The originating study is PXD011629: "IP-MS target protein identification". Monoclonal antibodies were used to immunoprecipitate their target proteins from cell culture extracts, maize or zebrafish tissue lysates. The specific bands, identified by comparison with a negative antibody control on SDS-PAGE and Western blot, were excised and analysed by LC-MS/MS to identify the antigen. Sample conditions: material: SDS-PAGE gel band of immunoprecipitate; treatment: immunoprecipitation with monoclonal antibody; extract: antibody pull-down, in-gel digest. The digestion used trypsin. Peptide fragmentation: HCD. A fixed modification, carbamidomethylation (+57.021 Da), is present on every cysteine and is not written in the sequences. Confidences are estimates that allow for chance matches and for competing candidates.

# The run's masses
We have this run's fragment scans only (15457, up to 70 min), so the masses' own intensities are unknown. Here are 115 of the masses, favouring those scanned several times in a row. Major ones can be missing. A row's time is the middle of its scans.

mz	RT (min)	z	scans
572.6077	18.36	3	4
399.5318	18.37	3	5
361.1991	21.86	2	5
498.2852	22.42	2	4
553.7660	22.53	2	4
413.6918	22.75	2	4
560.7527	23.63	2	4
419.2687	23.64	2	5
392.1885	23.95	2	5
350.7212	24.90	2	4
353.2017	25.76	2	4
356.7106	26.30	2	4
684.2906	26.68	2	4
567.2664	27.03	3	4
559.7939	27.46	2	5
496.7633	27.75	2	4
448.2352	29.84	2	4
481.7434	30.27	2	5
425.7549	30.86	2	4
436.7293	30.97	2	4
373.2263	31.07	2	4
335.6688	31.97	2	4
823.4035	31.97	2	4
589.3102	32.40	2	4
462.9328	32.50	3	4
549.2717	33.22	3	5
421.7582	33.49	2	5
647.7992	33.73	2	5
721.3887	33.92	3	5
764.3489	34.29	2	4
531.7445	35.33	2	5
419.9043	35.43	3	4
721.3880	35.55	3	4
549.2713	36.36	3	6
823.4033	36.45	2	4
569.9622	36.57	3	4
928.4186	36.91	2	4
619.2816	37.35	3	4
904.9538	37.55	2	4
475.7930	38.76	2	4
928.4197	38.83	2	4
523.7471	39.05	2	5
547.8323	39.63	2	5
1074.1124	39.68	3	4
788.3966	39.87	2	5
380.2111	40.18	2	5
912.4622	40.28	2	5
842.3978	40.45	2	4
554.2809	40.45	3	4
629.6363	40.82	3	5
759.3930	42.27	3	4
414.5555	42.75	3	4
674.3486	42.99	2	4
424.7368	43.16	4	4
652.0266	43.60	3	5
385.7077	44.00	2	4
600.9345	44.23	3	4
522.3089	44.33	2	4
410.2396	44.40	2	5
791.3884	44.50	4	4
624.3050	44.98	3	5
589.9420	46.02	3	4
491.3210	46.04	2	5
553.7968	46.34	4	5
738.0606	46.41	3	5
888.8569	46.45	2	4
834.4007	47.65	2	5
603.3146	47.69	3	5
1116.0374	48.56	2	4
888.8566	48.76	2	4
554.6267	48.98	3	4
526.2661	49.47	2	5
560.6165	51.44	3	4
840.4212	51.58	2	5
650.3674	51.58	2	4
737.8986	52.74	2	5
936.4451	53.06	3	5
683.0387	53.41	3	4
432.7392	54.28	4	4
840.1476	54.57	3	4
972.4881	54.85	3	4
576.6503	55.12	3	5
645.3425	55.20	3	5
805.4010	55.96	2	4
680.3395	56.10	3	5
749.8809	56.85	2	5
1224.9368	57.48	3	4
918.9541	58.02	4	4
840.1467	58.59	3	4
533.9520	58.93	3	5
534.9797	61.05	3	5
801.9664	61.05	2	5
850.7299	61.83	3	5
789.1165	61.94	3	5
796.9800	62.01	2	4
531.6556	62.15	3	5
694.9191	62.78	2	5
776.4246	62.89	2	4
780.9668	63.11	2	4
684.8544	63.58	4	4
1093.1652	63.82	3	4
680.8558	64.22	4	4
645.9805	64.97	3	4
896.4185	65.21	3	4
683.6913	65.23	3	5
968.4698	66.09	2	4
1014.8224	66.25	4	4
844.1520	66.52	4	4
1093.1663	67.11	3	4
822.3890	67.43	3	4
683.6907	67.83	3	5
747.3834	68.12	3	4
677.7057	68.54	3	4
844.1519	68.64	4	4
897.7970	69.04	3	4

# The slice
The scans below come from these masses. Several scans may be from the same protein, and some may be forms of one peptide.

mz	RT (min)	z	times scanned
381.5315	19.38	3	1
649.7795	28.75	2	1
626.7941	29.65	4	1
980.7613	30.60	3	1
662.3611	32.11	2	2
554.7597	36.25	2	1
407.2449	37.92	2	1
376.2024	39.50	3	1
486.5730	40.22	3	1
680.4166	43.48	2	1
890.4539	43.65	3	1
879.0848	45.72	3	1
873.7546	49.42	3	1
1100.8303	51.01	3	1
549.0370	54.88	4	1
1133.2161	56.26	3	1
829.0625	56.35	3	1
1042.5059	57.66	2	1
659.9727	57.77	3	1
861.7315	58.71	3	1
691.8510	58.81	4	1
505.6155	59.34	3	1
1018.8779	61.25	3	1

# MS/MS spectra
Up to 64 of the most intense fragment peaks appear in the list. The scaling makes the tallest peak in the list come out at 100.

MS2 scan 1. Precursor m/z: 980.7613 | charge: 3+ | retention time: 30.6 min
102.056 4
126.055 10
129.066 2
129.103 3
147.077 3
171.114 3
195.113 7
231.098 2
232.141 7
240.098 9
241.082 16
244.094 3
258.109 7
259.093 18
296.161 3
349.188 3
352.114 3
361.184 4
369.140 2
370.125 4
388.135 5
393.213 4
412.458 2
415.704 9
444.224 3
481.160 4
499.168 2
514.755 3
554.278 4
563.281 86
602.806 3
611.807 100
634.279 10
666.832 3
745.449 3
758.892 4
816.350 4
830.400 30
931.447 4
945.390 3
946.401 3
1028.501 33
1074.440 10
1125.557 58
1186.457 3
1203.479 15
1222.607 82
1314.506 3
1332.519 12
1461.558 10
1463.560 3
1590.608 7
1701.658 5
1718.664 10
Annotation:
- y2, 232.141
- y3, 361.184
- y6, 634.279
- y8, 830.400
- y8++, 415.704
- y9, 931.447
- y10, 1028.501
- y10++, 514.755
- y11, 1125.557
- y11++, 563.281
- y12, 1222.607
- y12++, 611.807
- b3, 444.224
- b6, 816.350
- b7, 945.390
- b8, 1074.440
- b9, 1203.479
- b10, 1332.519
- b11, 1461.558
- b12, 1590.608
- b13, 1718.664
- y11-H2O++, 554.278
- y12-H2O++, 602.806
- y13-H2O++, 666.832
- b9-NH3, 1186.457
- b10-H2O, 1314.506
- internal PP, 195.113
- internal EE-CO, 231.098
- internal EQ-H2O, 240.098
- internal EE-H2O, 241.082
- internal EN, 244.094
- internal EQ, 258.109
- internal EE, 259.093
- internal PPT, 296.161
- internal EEE-H2O, 370.125
- internal EEE, 388.135
- internal PPPT, 393.213
- Imm-E, 102.056
- b7 M+1, 946.401
Matches:
* KWENEEEEEEEEQPPPTPVSGEEGR, probability 99%
Protein: Voltage-gated hydrogen channel 1 (HVCN1, Q96D96, Homo sapiens)

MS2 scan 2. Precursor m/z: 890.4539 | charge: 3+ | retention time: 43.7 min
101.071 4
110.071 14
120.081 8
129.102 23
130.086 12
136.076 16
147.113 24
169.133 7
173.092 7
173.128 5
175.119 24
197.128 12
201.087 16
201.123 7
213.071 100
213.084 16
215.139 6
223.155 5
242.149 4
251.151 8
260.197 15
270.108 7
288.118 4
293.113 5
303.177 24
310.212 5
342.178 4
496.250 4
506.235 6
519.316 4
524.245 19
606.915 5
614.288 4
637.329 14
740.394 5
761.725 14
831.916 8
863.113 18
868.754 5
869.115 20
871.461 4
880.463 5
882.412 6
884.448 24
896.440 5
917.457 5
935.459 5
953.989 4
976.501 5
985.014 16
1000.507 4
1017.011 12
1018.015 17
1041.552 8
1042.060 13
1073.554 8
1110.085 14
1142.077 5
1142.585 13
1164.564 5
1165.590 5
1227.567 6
Annotation:
- y1, 147.113
- y2, 260.197
- y5, 519.316
- y15++, 831.916
- y16++, 896.440
- y18++, 1017.011
- y19++, 1073.554
- y20++, 1142.077
- b2, 201.087
- b3, 288.118
- b5, 524.245
- b6, 637.329
- b16++, 880.463
- b17++, 953.989
- y1-H2O, 129.102
- y1-NH3, 130.086
- y4-NH3++, 201.123
- y5-H2O++, 251.151
- y18-CH4SO++, 985.014
- y19-CH4SO++, 1041.552
- y20-CH4SO++, 1110.085
- b3-H2O, 270.108
- b5-H2O, 506.235
- b16-H2O++, 871.461
- a2, 173.092
- a5, 496.250
- prec-CH4SO+++, 869.115
- prec-H2O+++, 884.448
- Imm-Q, 101.071
- Imm-H, 110.071
- y19-CH4SO++ M+1, 1042.060
- y20++ M+1, 1142.585
Matches:
* EASVHIQLEGRPSILEM(+15.99)DETSALK, probability 99%
Protein: Integrin alpha-4 (ITGA4, P13612, Homo sapiens)

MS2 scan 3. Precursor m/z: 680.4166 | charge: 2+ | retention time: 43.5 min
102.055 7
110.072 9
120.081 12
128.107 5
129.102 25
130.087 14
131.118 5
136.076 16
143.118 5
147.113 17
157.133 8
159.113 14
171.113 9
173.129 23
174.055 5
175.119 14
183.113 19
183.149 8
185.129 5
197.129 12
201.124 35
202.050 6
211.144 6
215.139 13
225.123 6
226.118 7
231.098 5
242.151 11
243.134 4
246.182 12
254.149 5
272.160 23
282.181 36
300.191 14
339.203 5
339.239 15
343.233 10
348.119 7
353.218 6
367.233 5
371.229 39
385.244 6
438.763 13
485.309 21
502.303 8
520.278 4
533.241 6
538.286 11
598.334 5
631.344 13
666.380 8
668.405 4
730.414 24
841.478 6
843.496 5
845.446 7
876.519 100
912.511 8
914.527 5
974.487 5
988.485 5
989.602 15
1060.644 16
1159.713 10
Annotation:
- y1, 147.113
- y2, 246.182
- y4, 538.286
- y5, 666.380
- y7, 876.519
- y7++, 438.763
- y8, 989.602
- y9, 1060.644
- y10, 1159.713
- b2, 201.124
- b3, 300.191
- b4, 371.229
- y1-H2O, 129.102
- y1-NH3, 130.087
- y4-H2O, 520.278
- b2-H2O, 183.113
- b3-H2O, 282.181
- b4-H2O, 353.218
- a2, 173.129
- a4, 343.233
- internal VA-CO, 143.118
- internal AI-CO, 157.133
- internal VA, 171.113
- internal IP-CO, 183.149
- internal AI, 185.129
- internal IP, 211.144
- internal TVA-H2O, 254.149
- internal TVA, 272.160
- internal PLK, 339.239
- internal TVAI, 385.244
- internal PLKY, 502.303
- internal PLKYE, 631.344
- internal PLKYEV, 730.414
- Imm-E, 102.055
- Imm-Y, 136.076
Matches:
* VTVAIPLKYEVK, probability 99%
Protein: Integrin alpha-4 (ITGA4, P13612, Homo sapiens)

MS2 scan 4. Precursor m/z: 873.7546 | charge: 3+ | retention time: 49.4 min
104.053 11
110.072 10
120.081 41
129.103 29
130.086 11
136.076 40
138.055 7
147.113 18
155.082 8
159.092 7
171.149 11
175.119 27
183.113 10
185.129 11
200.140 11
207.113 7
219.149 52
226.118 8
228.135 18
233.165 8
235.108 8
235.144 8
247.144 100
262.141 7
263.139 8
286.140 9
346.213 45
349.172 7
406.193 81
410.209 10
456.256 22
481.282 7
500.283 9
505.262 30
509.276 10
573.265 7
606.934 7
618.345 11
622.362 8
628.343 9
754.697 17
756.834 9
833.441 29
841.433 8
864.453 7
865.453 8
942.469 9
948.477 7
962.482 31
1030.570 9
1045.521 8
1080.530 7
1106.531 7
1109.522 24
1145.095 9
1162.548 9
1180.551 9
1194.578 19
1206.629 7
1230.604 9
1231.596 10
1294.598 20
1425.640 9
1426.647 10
Annotation:
- y1, 147.113
- y2, 262.141
- y3, 349.172
- y4, 406.193
- y5, 505.262
- y6, 618.345
- y8, 833.441
- y9, 962.482
- y10, 1109.522
- y11, 1180.551
- y12, 1294.598
- y13, 1425.640
- b2, 247.144
- b3, 346.213
- b4, 509.276
- b5, 622.362
- y1-H2O, 129.103
- y1-NH3, 130.086
- y10-CH4SO, 1045.521
- y11-H2O, 1162.548
- y12-CH4SO, 1230.604
- a2, 219.149
- a4, 481.282
- internal IN-CO, 200.140
- internal IN, 228.135
- internal VY-CO, 235.144
- internal VY, 263.139
- internal FVY, 410.209
- Imm-M, 104.053
- Imm-F, 120.081
- Imm-Y, 136.076
- y13 M+1, 1426.647
Matches:
* VFVYINSGSGAVMNAM(+15.99)ETNLVGSDK, probability 99%
Protein: Integrin alpha-4 (ITGA4, P13612, Homo sapiens)

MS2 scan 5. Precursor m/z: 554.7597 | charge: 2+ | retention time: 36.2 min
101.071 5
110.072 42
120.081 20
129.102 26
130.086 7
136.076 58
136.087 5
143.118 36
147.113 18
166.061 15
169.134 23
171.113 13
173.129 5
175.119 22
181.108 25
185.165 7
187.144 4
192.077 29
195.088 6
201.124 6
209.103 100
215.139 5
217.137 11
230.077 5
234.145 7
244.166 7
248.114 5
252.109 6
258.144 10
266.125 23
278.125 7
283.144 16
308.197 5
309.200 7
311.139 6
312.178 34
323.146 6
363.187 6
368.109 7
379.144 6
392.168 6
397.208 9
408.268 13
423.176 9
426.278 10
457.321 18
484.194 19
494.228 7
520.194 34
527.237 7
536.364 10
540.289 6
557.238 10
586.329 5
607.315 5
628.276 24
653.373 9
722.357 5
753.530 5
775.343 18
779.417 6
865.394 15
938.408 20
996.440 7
Annotation:
- y1, 147.113
- y2, 234.145
- y3, 397.208
- y4, 557.238
- y5, 628.276
- y6, 775.343
- y7, 938.408
- b2, 171.113
- y1-H2O, 129.102
- y1-NH3, 130.086
- a2, 143.118
- internal FAC, 379.144
- Imm-F, 120.081
- Imm-Y, 136.076
Matches:
* AVYFACYSK, probability 99%
Protein: Solute carrier family 25 member 33 (SLC25A33, Q9BSK2, Homo sapiens)

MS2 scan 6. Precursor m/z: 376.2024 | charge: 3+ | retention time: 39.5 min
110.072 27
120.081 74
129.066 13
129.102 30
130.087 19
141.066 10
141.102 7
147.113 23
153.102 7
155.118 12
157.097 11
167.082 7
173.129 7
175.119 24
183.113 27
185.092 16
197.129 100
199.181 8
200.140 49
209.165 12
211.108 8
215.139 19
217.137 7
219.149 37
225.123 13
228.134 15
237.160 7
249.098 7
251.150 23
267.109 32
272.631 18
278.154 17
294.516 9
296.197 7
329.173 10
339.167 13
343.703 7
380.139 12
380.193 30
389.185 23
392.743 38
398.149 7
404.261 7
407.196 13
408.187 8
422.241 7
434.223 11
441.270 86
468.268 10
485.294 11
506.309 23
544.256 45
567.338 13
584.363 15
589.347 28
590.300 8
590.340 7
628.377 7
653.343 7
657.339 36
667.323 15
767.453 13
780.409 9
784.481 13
Annotation:
- y1, 147.113
- y2, 278.154
- y3, 407.196
- y4, 544.256
- y4++, 272.631
- y5, 657.339
- y5++, 329.173
- y1-H2O, 129.102
- y1-NH3, 130.087
- y3-H2O, 389.185
- y7-NH3++, 434.223
- b2-H2O, 225.123
- b3-H2O, 339.167
- a2, 215.139
- internal HEM-H2O, 380.139
- internal LHE, 380.193
- internal HEM, 398.149
- Imm-H, 110.072
Matches:
* ELNILHEMK, probability 99%
Protein: Integrin alpha-4 (ITGA4, P13612, Homo sapiens)

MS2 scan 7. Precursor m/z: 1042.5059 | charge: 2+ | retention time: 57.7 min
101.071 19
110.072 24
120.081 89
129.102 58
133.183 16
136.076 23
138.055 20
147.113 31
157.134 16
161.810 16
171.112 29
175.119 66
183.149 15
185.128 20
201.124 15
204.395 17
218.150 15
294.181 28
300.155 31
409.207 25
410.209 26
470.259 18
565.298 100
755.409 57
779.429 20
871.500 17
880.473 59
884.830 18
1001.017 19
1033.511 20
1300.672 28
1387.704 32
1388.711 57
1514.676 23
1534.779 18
Annotation: -
Matches: unknown

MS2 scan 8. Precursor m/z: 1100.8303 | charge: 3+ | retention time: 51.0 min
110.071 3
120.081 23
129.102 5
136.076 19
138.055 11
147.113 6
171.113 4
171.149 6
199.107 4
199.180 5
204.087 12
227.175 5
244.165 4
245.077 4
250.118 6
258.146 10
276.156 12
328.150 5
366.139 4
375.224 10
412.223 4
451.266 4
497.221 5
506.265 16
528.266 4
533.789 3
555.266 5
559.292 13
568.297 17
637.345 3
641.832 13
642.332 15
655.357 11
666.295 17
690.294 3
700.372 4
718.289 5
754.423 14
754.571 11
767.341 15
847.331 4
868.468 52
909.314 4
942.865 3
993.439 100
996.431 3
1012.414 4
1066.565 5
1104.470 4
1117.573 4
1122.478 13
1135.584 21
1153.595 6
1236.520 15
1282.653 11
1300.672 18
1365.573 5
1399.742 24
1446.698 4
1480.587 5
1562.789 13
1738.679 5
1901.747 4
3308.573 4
Annotation:
- y1, 147.113
- y2, 276.156
- y3, 375.224
- y4, 506.265
- y5, 666.295
- y6, 767.341
- y8, 993.439
- y8++, 497.221
- y9, 1122.478
- y10, 1236.520
- y11, 1365.573
- y12, 1480.587
- y15, 1738.679
- y16, 1901.747
- y26+++, 996.431
- b4, 451.266
- b6, 655.357
- b7, 754.423
- b8, 868.468
- b10, 1066.565
- b10++, 533.789
- b11, 1153.595
- b12, 1300.672
- b13, 1399.742
- b13++, 700.372
- b14, 1562.789
- y1-H2O, 129.102
- y2-H2O, 258.146
- y9-H2O, 1104.470
- y16-NH3++, 942.865
- b6-H2O, 637.345
- b11-H2O, 1135.584
- b11-H2O++, 568.297
- b12-H2O, 1282.653
- b12-H2O++, 641.832
- b12-NH3++, 642.332
- internal PT-CO, 171.113
- internal PT, 199.107
- internal DE, 245.077
- internal PET, 328.150
- internal PETCMV, 718.289
- Imm-H, 110.071
- Imm-F, 120.081
- Imm-Y, 136.076
Matches:
* LTVHGFVNPTSFVYGSNDENEPETCMVEK, probability 99%
Protein: Integrin alpha-4 (ITGA4, P13612, Homo sapiens)

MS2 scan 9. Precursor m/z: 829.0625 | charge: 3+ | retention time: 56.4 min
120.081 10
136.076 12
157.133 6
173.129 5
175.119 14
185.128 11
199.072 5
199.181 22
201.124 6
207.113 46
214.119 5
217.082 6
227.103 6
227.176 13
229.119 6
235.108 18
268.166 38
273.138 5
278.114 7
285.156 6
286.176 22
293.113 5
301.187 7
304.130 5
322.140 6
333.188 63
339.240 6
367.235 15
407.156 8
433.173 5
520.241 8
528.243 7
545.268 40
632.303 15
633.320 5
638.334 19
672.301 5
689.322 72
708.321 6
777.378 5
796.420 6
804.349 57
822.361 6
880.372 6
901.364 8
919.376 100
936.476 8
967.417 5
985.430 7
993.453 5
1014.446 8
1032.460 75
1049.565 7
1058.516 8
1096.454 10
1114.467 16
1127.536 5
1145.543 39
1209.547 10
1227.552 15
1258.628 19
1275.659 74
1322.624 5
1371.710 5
Annotation:
- y1, 175.119
- y3, 333.188
- y5, 545.268
- y5++, 273.138
- y6, 632.303
- y7, 689.322
- y8, 804.349
- y9, 919.376
- y10, 1032.460
- y11, 1145.543
- y12, 1258.628
- y13, 1371.710
- b2, 235.108
- b3, 322.140
- b7, 708.321
- b8, 822.361
- b9, 985.430
- b10, 1114.467
- b11, 1227.552
- y5-NH3, 528.243
- y7-NH3, 672.301
- y9-H2O, 901.364
- y10-H2O, 1014.446
- y11-H2O, 1127.536
- b3-H2O, 304.130
- b4-H2O, 433.173
- b9-H2O, 967.417
- b10-H2O, 1096.454
- b11-H2O, 1209.547
- b12-H2O, 1322.624
- a2, 207.113
- internal SE-H2O, 199.072
- internal II-CO, 199.181
- internal ID-CO, 201.124
- internal SE, 217.082
- internal II, 227.176
- internal ID, 229.119
- internal NY, 278.114
- internal GIN, 285.156
- internal YE, 293.113
- internal NYE, 407.156
- internal INYE, 520.241
- Imm-F, 120.081
- Imm-Y, 136.076
Matches:
* SFSESGINYEIIIIDDGSPDGTR, probability 99%
Protein: Dolichol-phosphate mannosyltransferase subunit 1 (DPM1, O60762, Homo sapiens)

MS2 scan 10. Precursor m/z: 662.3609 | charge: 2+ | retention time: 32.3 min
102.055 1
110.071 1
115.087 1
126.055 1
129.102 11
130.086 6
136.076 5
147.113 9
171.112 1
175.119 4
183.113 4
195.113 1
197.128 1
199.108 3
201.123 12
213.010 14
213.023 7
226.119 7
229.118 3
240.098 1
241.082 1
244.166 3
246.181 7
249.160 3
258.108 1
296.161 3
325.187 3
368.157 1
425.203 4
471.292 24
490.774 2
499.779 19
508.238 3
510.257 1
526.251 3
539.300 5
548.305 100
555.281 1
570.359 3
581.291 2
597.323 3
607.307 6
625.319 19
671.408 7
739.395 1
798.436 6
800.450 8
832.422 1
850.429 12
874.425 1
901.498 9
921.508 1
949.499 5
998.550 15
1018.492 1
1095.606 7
Annotation:
- y1, 147.113
- y2, 246.181
- y4, 471.292
- y5, 570.359
- y6, 671.408
- y7, 800.450
- y8, 901.498
- y9, 998.550
- y9++, 499.779
- y10, 1095.606
- y10++, 548.305
- b2, 229.118
- y1-H2O, 129.102
- y1-NH3, 130.086
- y9-H2O++, 490.774
- y10-H2O++, 539.300
- a1, 102.055
- a2, 201.123
- internal PT-CO, 171.112
- internal PP, 195.113
- internal VP, 197.128
- internal PT, 199.108
- internal PQ, 226.119
- internal PPT, 296.161
- internal VPQ, 325.187
- internal PPTE, 425.203
- internal PPTET, 526.251
- internal PPTETV, 625.319
Matches:
* EVPPTETVPQVK, probability 99%
Protein: REST corepressor 1 (RCOR1, Q9UKL0, Homo sapiens)

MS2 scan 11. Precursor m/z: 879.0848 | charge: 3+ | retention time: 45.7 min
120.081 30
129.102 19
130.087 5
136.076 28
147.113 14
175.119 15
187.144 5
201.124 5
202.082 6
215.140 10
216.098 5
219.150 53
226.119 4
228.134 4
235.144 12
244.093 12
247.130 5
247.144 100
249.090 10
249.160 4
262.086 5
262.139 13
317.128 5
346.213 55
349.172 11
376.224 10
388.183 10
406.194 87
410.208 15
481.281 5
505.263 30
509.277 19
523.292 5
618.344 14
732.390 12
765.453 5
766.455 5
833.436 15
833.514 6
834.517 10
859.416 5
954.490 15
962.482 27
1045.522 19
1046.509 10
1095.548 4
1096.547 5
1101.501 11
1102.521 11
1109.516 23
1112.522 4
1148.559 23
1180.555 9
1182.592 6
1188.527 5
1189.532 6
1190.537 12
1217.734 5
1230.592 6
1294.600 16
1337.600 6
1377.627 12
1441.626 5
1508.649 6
Compared with scan 4, this peptide measures about 15.99 Da heavier. Recurring here: that scan's y4, y5, y6, y8, y9, y10, y11 and y12. Moved by the same mass: scan 4's y13 to 1441.626.
Annotation:
- y1, 147.113
- y2, 262.139
- y3, 349.172
- y4, 406.194
- y5, 505.263
- y6, 618.344
- y7, 732.390
- y8, 833.436
- y9, 962.482
- y10, 1109.516
- y11, 1180.555
- y12, 1294.600
- y13, 1441.626
- b2, 247.144
- b3, 346.213
- b4, 509.277
- b11, 1095.548
- y1-H2O, 129.102
- y1-NH3, 130.087
- y4-H2O, 388.183
- y10-CH4SO, 1045.522
- y12-CH4SO, 1230.592
- y13-CH4SO, 1377.627
- a2, 219.150
- a4, 481.281
- internal NS, 202.082
- internal TN, 216.098
- internal IN, 228.134
- internal M(+15.99)N, 262.086
- internal VYI, 376.224
- internal FVY, 410.208
- internal FVYI, 523.292
- Imm-F, 120.081
- Imm-Y, 136.076
- b11 M+1, 1096.547
Matches:
* VFVYINSGSGAVM(+15.99)NAM(+15.99)ETNLVGSDK, probability 99%
Protein: Integrin alpha-4 (ITGA4, P13612, Homo sapiens)

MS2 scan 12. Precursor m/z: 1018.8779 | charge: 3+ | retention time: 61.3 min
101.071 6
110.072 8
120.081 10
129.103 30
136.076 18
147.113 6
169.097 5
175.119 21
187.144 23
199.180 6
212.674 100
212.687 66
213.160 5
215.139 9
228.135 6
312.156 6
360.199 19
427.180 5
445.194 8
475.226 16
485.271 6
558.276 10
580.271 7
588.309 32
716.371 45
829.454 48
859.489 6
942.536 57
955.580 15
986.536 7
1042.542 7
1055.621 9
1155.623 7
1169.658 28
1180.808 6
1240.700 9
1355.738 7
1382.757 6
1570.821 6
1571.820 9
Annotation: -
Matches: unidentified

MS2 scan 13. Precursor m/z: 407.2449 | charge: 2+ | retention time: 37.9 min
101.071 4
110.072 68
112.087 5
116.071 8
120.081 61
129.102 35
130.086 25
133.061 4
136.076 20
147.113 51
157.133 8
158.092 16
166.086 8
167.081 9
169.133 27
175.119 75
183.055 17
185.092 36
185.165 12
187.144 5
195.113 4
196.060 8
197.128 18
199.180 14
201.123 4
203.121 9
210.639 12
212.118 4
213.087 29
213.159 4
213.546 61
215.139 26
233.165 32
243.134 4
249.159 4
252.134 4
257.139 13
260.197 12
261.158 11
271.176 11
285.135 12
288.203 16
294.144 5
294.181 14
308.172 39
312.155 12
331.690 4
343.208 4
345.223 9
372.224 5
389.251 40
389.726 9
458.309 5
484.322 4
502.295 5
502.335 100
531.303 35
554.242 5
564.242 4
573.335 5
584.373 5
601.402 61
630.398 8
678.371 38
Annotation:
- y1, 175.119
- y2, 288.203
- y3, 389.251
- y4, 502.335
- y5, 601.402
- b2, 213.087
- b3, 312.155
- y1-NH3, 158.092
- y2-NH3, 271.176
- y3-NH3, 372.224
- y4-H2O, 484.322
- y5-NH3, 584.373
- b3-H2O, 294.144
- a2, 185.092
- Imm-R-NH3, 112.087
Matches:
* DPVLTLR, probability 99%
Protein: Ankyrin repeat and LEM domain-containing protein 2 (ANKLE2, Q86XL3, Homo sapiens)

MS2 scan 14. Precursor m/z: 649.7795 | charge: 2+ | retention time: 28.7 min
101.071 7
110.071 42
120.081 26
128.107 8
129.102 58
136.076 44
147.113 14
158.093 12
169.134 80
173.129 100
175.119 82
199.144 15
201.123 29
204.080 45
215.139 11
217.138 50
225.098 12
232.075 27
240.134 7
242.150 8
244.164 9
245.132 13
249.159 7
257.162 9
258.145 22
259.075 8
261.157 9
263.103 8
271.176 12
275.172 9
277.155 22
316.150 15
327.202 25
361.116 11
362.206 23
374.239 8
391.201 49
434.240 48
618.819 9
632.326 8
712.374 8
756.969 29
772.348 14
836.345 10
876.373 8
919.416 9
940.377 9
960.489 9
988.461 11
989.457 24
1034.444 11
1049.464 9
Annotation: -
Matches: none found

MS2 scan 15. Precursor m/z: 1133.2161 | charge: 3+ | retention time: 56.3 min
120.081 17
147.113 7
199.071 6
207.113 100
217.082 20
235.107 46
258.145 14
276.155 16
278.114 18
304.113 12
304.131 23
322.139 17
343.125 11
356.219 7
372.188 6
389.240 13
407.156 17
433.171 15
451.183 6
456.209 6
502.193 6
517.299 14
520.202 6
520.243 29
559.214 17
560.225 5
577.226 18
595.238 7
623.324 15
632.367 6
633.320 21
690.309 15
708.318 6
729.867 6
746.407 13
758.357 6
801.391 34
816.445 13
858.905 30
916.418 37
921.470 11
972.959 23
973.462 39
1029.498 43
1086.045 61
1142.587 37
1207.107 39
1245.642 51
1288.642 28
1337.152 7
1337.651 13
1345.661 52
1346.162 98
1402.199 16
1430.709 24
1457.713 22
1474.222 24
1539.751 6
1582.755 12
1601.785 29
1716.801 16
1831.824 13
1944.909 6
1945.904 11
Against scan 9, the neutral mass is about 912.46 Da heavier. The peaks in common include scan 9's b2, b3 and b7. Moved by the same mass: that scan's y3 to 1245.642 (y11 here), y5 to 1457.713 (y13 here), y7 to 1601.785 (y15 here), y8 to 1716.801 (y16 here), y9 to 1831.824 (y17 here).
Annotation:
- y1, 147.113
- y2, 276.155
- y3, 389.240
- y4, 517.299
- y7, 816.445
- y11, 1245.642
- y11++, 623.324
- y13, 1457.713
- y15, 1601.785
- y15++, 801.391
- y16, 1716.801
- y16++, 858.905
- y17, 1831.824
- y17++, 916.418
- y18, 1944.909
- y18++, 972.959
- y19++, 1029.498
- y20++, 1086.045
- y21++, 1142.587
- y22++, 1207.107
- y23++, 1288.642
- y24++, 1345.661
- y25++, 1402.199
- y26++, 1430.709
- y27++, 1474.222
- b2, 235.107
- b3, 322.139
- b4, 451.183
- b6, 595.238
- b7, 708.318
- y2-H2O, 258.145
- y24-NH3++, 1337.152
- b3-H2O, 304.131
- b4-H2O, 433.171
- b5-H2O, 520.202
- b6-H2O, 577.226
- b7-H2O, 690.309
- a2, 207.113
- internal SE-H2O, 199.071
- internal SE, 217.082
- internal NY, 278.114
- internal SES, 304.113
- internal EII, 356.219
- internal SGIN, 372.188
- internal NYE, 407.156
- internal INYE, 520.243
- Imm-F, 120.081
- y18++ M+1, 973.462
- y24-NH3++ M+1, 1337.651
- y24++ M+1, 1346.162
- y18 M+1, 1945.904
Matches:
* SFSESGINYEIIIIDDGSPDGTRDVAEQLEK, probability 99%
Protein: Dolichol-phosphate mannosyltransferase subunit 1 (DPM1, O60762, Homo sapiens)

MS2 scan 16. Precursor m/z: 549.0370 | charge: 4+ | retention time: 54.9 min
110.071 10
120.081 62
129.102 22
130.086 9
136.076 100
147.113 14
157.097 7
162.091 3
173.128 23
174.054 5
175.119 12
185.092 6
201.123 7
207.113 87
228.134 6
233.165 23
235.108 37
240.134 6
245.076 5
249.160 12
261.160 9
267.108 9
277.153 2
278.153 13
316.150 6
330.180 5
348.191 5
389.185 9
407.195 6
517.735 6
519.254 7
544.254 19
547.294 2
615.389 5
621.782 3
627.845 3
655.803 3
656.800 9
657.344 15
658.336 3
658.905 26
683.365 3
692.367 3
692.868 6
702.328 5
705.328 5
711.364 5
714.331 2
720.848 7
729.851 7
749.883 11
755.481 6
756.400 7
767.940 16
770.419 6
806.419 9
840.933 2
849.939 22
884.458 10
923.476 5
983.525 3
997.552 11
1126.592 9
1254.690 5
Compared with scan 6, the neutral mass is about 1066.53 Da heavier. Shared peaks include scan 6's y1, y2, y3, y4 and y5.
Annotation:
- y1, 147.113
- y2, 278.153
- y3, 407.195
- y4, 544.254
- y5, 657.344
- y6, 770.419
- y7, 884.458
- y8, 997.552
- y9, 1126.592
- y10, 1254.690
- y10++, 627.845
- y11++, 692.367
- y12++, 749.883
- y13++, 806.419
- y14++, 849.939
- y15++, 923.476
- b2, 235.108
- b3, 348.191
- y1-H2O, 129.102
- y1-NH3, 130.086
- y3-H2O, 389.185
- y11-H2O++, 683.365
- y14-H2O++, 840.933
- b3-H2O, 330.180
- a2, 207.113
- internal SI-CO, 173.128
- internal SI, 201.123
- internal LN, 228.134
- internal IF-CO, 233.165
- internal DE, 245.076
- internal YI-CO, 249.160
- internal IF, 261.160
- internal HE, 267.108
- internal YI, 277.153
- internal SID, 316.150
- Imm-H, 110.071
- Imm-F, 120.081
- Imm-Y, 136.076
Matches:
* AYIFSIDEKELNILHEMK, probability 99%
Protein: Integrin alpha-4 (ITGA4, P13612, Homo sapiens)

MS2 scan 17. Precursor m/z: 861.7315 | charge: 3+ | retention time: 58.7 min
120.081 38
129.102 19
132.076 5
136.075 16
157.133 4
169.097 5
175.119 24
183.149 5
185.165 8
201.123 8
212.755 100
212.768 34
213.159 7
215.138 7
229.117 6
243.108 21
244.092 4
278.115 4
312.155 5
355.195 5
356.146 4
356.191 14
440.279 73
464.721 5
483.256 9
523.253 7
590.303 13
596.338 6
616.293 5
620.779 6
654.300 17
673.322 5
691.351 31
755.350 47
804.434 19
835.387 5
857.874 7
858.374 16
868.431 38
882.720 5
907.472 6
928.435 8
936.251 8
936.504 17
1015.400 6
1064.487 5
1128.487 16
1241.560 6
Annotation: -
Matches: no confident match

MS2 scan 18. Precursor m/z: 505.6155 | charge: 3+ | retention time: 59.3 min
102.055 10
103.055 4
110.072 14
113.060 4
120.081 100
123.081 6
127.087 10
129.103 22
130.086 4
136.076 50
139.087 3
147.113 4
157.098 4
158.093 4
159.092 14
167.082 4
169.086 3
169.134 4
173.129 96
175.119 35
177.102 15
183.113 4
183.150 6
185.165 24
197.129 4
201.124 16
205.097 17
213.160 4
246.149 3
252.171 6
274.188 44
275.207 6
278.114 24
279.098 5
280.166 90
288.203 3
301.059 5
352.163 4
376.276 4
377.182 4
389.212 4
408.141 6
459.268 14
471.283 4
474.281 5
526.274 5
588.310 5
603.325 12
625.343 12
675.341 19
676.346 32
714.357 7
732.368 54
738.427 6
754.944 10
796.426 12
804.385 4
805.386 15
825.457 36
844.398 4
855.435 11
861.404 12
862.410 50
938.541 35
Annotation:
- y1, 175.119
- y2, 274.188
- y3, 389.212
- y4, 526.274
- y5, 625.343
- y6, 738.427
- y7, 825.457
- y8, 938.541
- b2, 201.124
- y1-NH3, 158.093
- b2-H2O, 183.113
- a2, 173.129
- internal GGY, 278.114
- internal VHD, 352.163
- internal GGYV, 377.182
- Imm-H, 110.072
- Imm-Y, 136.076
Matches:
* SLGGYVLSLVHDVR, probability 99%
Protein: Tyrosine-protein kinase ZAP-70 (ZAP70, P43403, Homo sapiens)

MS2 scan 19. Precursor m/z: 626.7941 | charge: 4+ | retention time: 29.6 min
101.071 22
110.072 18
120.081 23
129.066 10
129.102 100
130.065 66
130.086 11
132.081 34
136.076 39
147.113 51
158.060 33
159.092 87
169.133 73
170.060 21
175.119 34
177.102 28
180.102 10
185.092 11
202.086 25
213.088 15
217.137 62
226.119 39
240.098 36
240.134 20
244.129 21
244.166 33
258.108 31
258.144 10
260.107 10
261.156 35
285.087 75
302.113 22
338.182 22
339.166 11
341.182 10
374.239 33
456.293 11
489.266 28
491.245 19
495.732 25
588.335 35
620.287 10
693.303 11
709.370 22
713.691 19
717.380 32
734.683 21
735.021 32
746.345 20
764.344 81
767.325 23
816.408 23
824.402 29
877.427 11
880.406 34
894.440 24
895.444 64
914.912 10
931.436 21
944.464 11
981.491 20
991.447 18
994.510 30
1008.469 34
Annotation: -
Matches: no confident match

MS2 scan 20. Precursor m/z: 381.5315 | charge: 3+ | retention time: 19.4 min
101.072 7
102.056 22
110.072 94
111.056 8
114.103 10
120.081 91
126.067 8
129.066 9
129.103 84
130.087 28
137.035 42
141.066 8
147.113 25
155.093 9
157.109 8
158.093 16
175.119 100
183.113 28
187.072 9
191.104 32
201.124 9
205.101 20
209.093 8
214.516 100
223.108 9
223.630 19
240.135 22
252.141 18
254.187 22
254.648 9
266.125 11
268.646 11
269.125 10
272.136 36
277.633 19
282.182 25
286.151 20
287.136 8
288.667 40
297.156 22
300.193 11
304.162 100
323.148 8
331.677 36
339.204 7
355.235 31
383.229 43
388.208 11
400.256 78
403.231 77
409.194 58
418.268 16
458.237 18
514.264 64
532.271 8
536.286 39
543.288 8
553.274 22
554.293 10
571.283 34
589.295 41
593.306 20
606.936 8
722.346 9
Annotation:
- y1, 175.119
- y3, 403.231
- y4, 532.271
- b2, 129.066
- b4, 297.156
- y1-H2O, 157.109
- y1-NH3, 158.093
- y4-H2O, 514.264
- b2-H2O, 111.056
- b7-H2O, 593.306
- b8-H2O, 722.346
- a2, 101.072
- internal APA, 240.135
- Imm-E, 102.056
Matches:
* AGAPADKEEVR, probability 90%
Protein: Protein kinase domain-containing protein (Zm00014a_010578, A0A8J8XUN8, Zea mays)

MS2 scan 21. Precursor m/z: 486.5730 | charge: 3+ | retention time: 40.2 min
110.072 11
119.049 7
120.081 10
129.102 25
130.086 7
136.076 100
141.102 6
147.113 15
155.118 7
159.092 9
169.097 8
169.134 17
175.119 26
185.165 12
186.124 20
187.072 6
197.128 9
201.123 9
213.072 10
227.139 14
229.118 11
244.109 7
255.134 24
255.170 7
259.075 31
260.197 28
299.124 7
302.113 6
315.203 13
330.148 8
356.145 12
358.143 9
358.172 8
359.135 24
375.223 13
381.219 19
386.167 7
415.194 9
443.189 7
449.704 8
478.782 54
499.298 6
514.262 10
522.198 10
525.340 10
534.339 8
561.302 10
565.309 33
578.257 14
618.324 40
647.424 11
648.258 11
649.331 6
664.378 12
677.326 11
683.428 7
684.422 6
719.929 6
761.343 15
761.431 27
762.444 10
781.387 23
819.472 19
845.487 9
Annotation:
- y1, 147.113
- y2, 260.197
- y3, 375.223
- y4, 561.302
- y5, 618.324
- y6, 781.387
- b6, 578.257
- b7, 677.326
- y1-H2O, 129.102
- y1-NH3, 130.086
- a7, 649.331
- internal KGN(+0.98)G, 358.172
- internal GWD, 359.135
- internal YGWD, 522.198
- Imm-Y, 136.076
- Imm-W, 159.092
Matches:
* YKGN(+0.98)GGVYGWDLK, probability 90%
Protein: Dolichol-phosphate mannosyltransferase subunit 1 (DPM1, O60762, Homo sapiens)

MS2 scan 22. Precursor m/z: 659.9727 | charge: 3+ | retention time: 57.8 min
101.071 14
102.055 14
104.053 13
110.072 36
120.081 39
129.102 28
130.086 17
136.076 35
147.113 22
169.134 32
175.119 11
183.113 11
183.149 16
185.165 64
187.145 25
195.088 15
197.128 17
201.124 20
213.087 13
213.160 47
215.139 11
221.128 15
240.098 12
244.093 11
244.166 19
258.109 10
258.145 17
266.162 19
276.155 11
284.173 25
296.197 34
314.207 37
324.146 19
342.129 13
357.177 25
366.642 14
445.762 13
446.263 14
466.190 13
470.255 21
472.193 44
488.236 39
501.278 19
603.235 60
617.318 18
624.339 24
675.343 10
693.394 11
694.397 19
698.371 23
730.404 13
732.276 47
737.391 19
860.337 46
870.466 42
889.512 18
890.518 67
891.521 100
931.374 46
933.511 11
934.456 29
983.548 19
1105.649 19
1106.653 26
Annotation:
- y1, 147.113
- y2, 284.173
- y3, 470.255
- y4, 617.318
- y5, 730.404
- y7, 934.456
- b2, 195.088
- b4, 472.193
- b5, 603.235
- b6, 732.276
- b6++, 366.642
- b7, 860.337
- b8, 931.374
- b8++, 466.190
- y1-H2O, 129.102
- y1-NH3, 130.086
- y2-H2O, 266.162
- y7-CH4SO, 870.466
- y8-CH4SO, 983.548
- Imm-Q, 101.071
- Imm-E, 102.055
- Imm-M, 104.053
- Imm-H, 110.072
- Imm-F, 120.081
- Imm-Y, 136.076
Matches:
* HGYNMEQALGM(+15.99)LFWHK, probability 99%
Protein: REST corepressor 1 (RCOR1, Q9UKL0, Homo sapiens)

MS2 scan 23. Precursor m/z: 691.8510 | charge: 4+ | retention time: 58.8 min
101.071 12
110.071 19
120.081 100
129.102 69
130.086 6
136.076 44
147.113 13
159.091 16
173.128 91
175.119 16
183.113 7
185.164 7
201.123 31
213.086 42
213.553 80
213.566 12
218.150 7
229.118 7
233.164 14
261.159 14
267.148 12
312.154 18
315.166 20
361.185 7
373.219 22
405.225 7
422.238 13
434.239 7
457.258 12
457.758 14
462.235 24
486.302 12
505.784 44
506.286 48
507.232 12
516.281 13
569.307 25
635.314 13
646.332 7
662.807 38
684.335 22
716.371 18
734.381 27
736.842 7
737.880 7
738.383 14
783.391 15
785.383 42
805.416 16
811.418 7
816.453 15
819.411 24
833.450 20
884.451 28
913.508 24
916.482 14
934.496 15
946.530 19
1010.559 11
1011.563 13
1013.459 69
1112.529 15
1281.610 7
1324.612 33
Annotation: -
Matches: no confident match

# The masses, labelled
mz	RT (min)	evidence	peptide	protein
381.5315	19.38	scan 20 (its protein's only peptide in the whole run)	AGAPADKEEVR	Protein kinase domain-containing protein (A0A8J8XUN8) (rests on one peptide)
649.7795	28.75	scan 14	unknown	-
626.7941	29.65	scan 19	unknown	-
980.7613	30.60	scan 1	KWENEEEEEEEEQPPPTPVSGEEGR	HVCN1
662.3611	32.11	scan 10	EVPPTETVPQVK	RCOR1
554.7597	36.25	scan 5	AVYFACYSK	SLC25A33
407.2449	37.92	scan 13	DPVLTLR	ANKLE2
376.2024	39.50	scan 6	ELNILHEMK	ITGA4
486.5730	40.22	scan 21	YKGN(+0.98)GGVYGWDLK	DPM1
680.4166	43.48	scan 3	VTVAIPLKYEVK	ITGA4
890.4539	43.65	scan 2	EASVHIQLEGRPSILEM(+15.99)DETSALK	ITGA4
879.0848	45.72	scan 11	VFVYINSGSGAVM(+15.99)NAM(+15.99)ETNLVGSDK	ITGA4
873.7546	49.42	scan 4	VFVYINSGSGAVMNAM(+15.99)ETNLVGSDK	ITGA4
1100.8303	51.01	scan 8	LTVHGFVNPTSFVYGSNDENEPETCMVEK	ITGA4
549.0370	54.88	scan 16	AYIFSIDEKELNILHEMK	ITGA4
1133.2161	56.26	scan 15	SFSESGINYEIIIIDDGSPDGTRDVAEQLEK	DPM1
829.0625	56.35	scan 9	SFSESGINYEIIIIDDGSPDGTR	DPM1
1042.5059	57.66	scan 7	unknown	-
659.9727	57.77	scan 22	HGYNMEQALGM(+15.99)LFWHK	RCOR1
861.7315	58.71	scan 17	unknown	-
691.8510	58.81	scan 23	unknown	-
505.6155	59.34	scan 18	SLGGYVLSLVHDVR	ZAP70
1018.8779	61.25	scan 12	unknown	-

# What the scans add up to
- Scans 2, 3, 4, 6, 8, 11 and 16: 6 peptides of Integrin alpha-4 (ITGA4, P13612, Homo sapiens). These scans cover residues 281-298, 339-363, 764-804 and 912-935 of its 1032 residues.
- Scans 9, 15 and 21: 3 peptides of Dolichol-phosphate mannosyltransferase subunit 1 (DPM1, O60762, Homo sapiens). These scans cover residues 50-80 and 148-160 of its 260 residues.
- Scans 10 and 22: 2 peptides of REST corepressor 1 (RCOR1, Q9UKL0, Homo sapiens). These scans cover residues 160-175 and 286-297 of its 485 residues.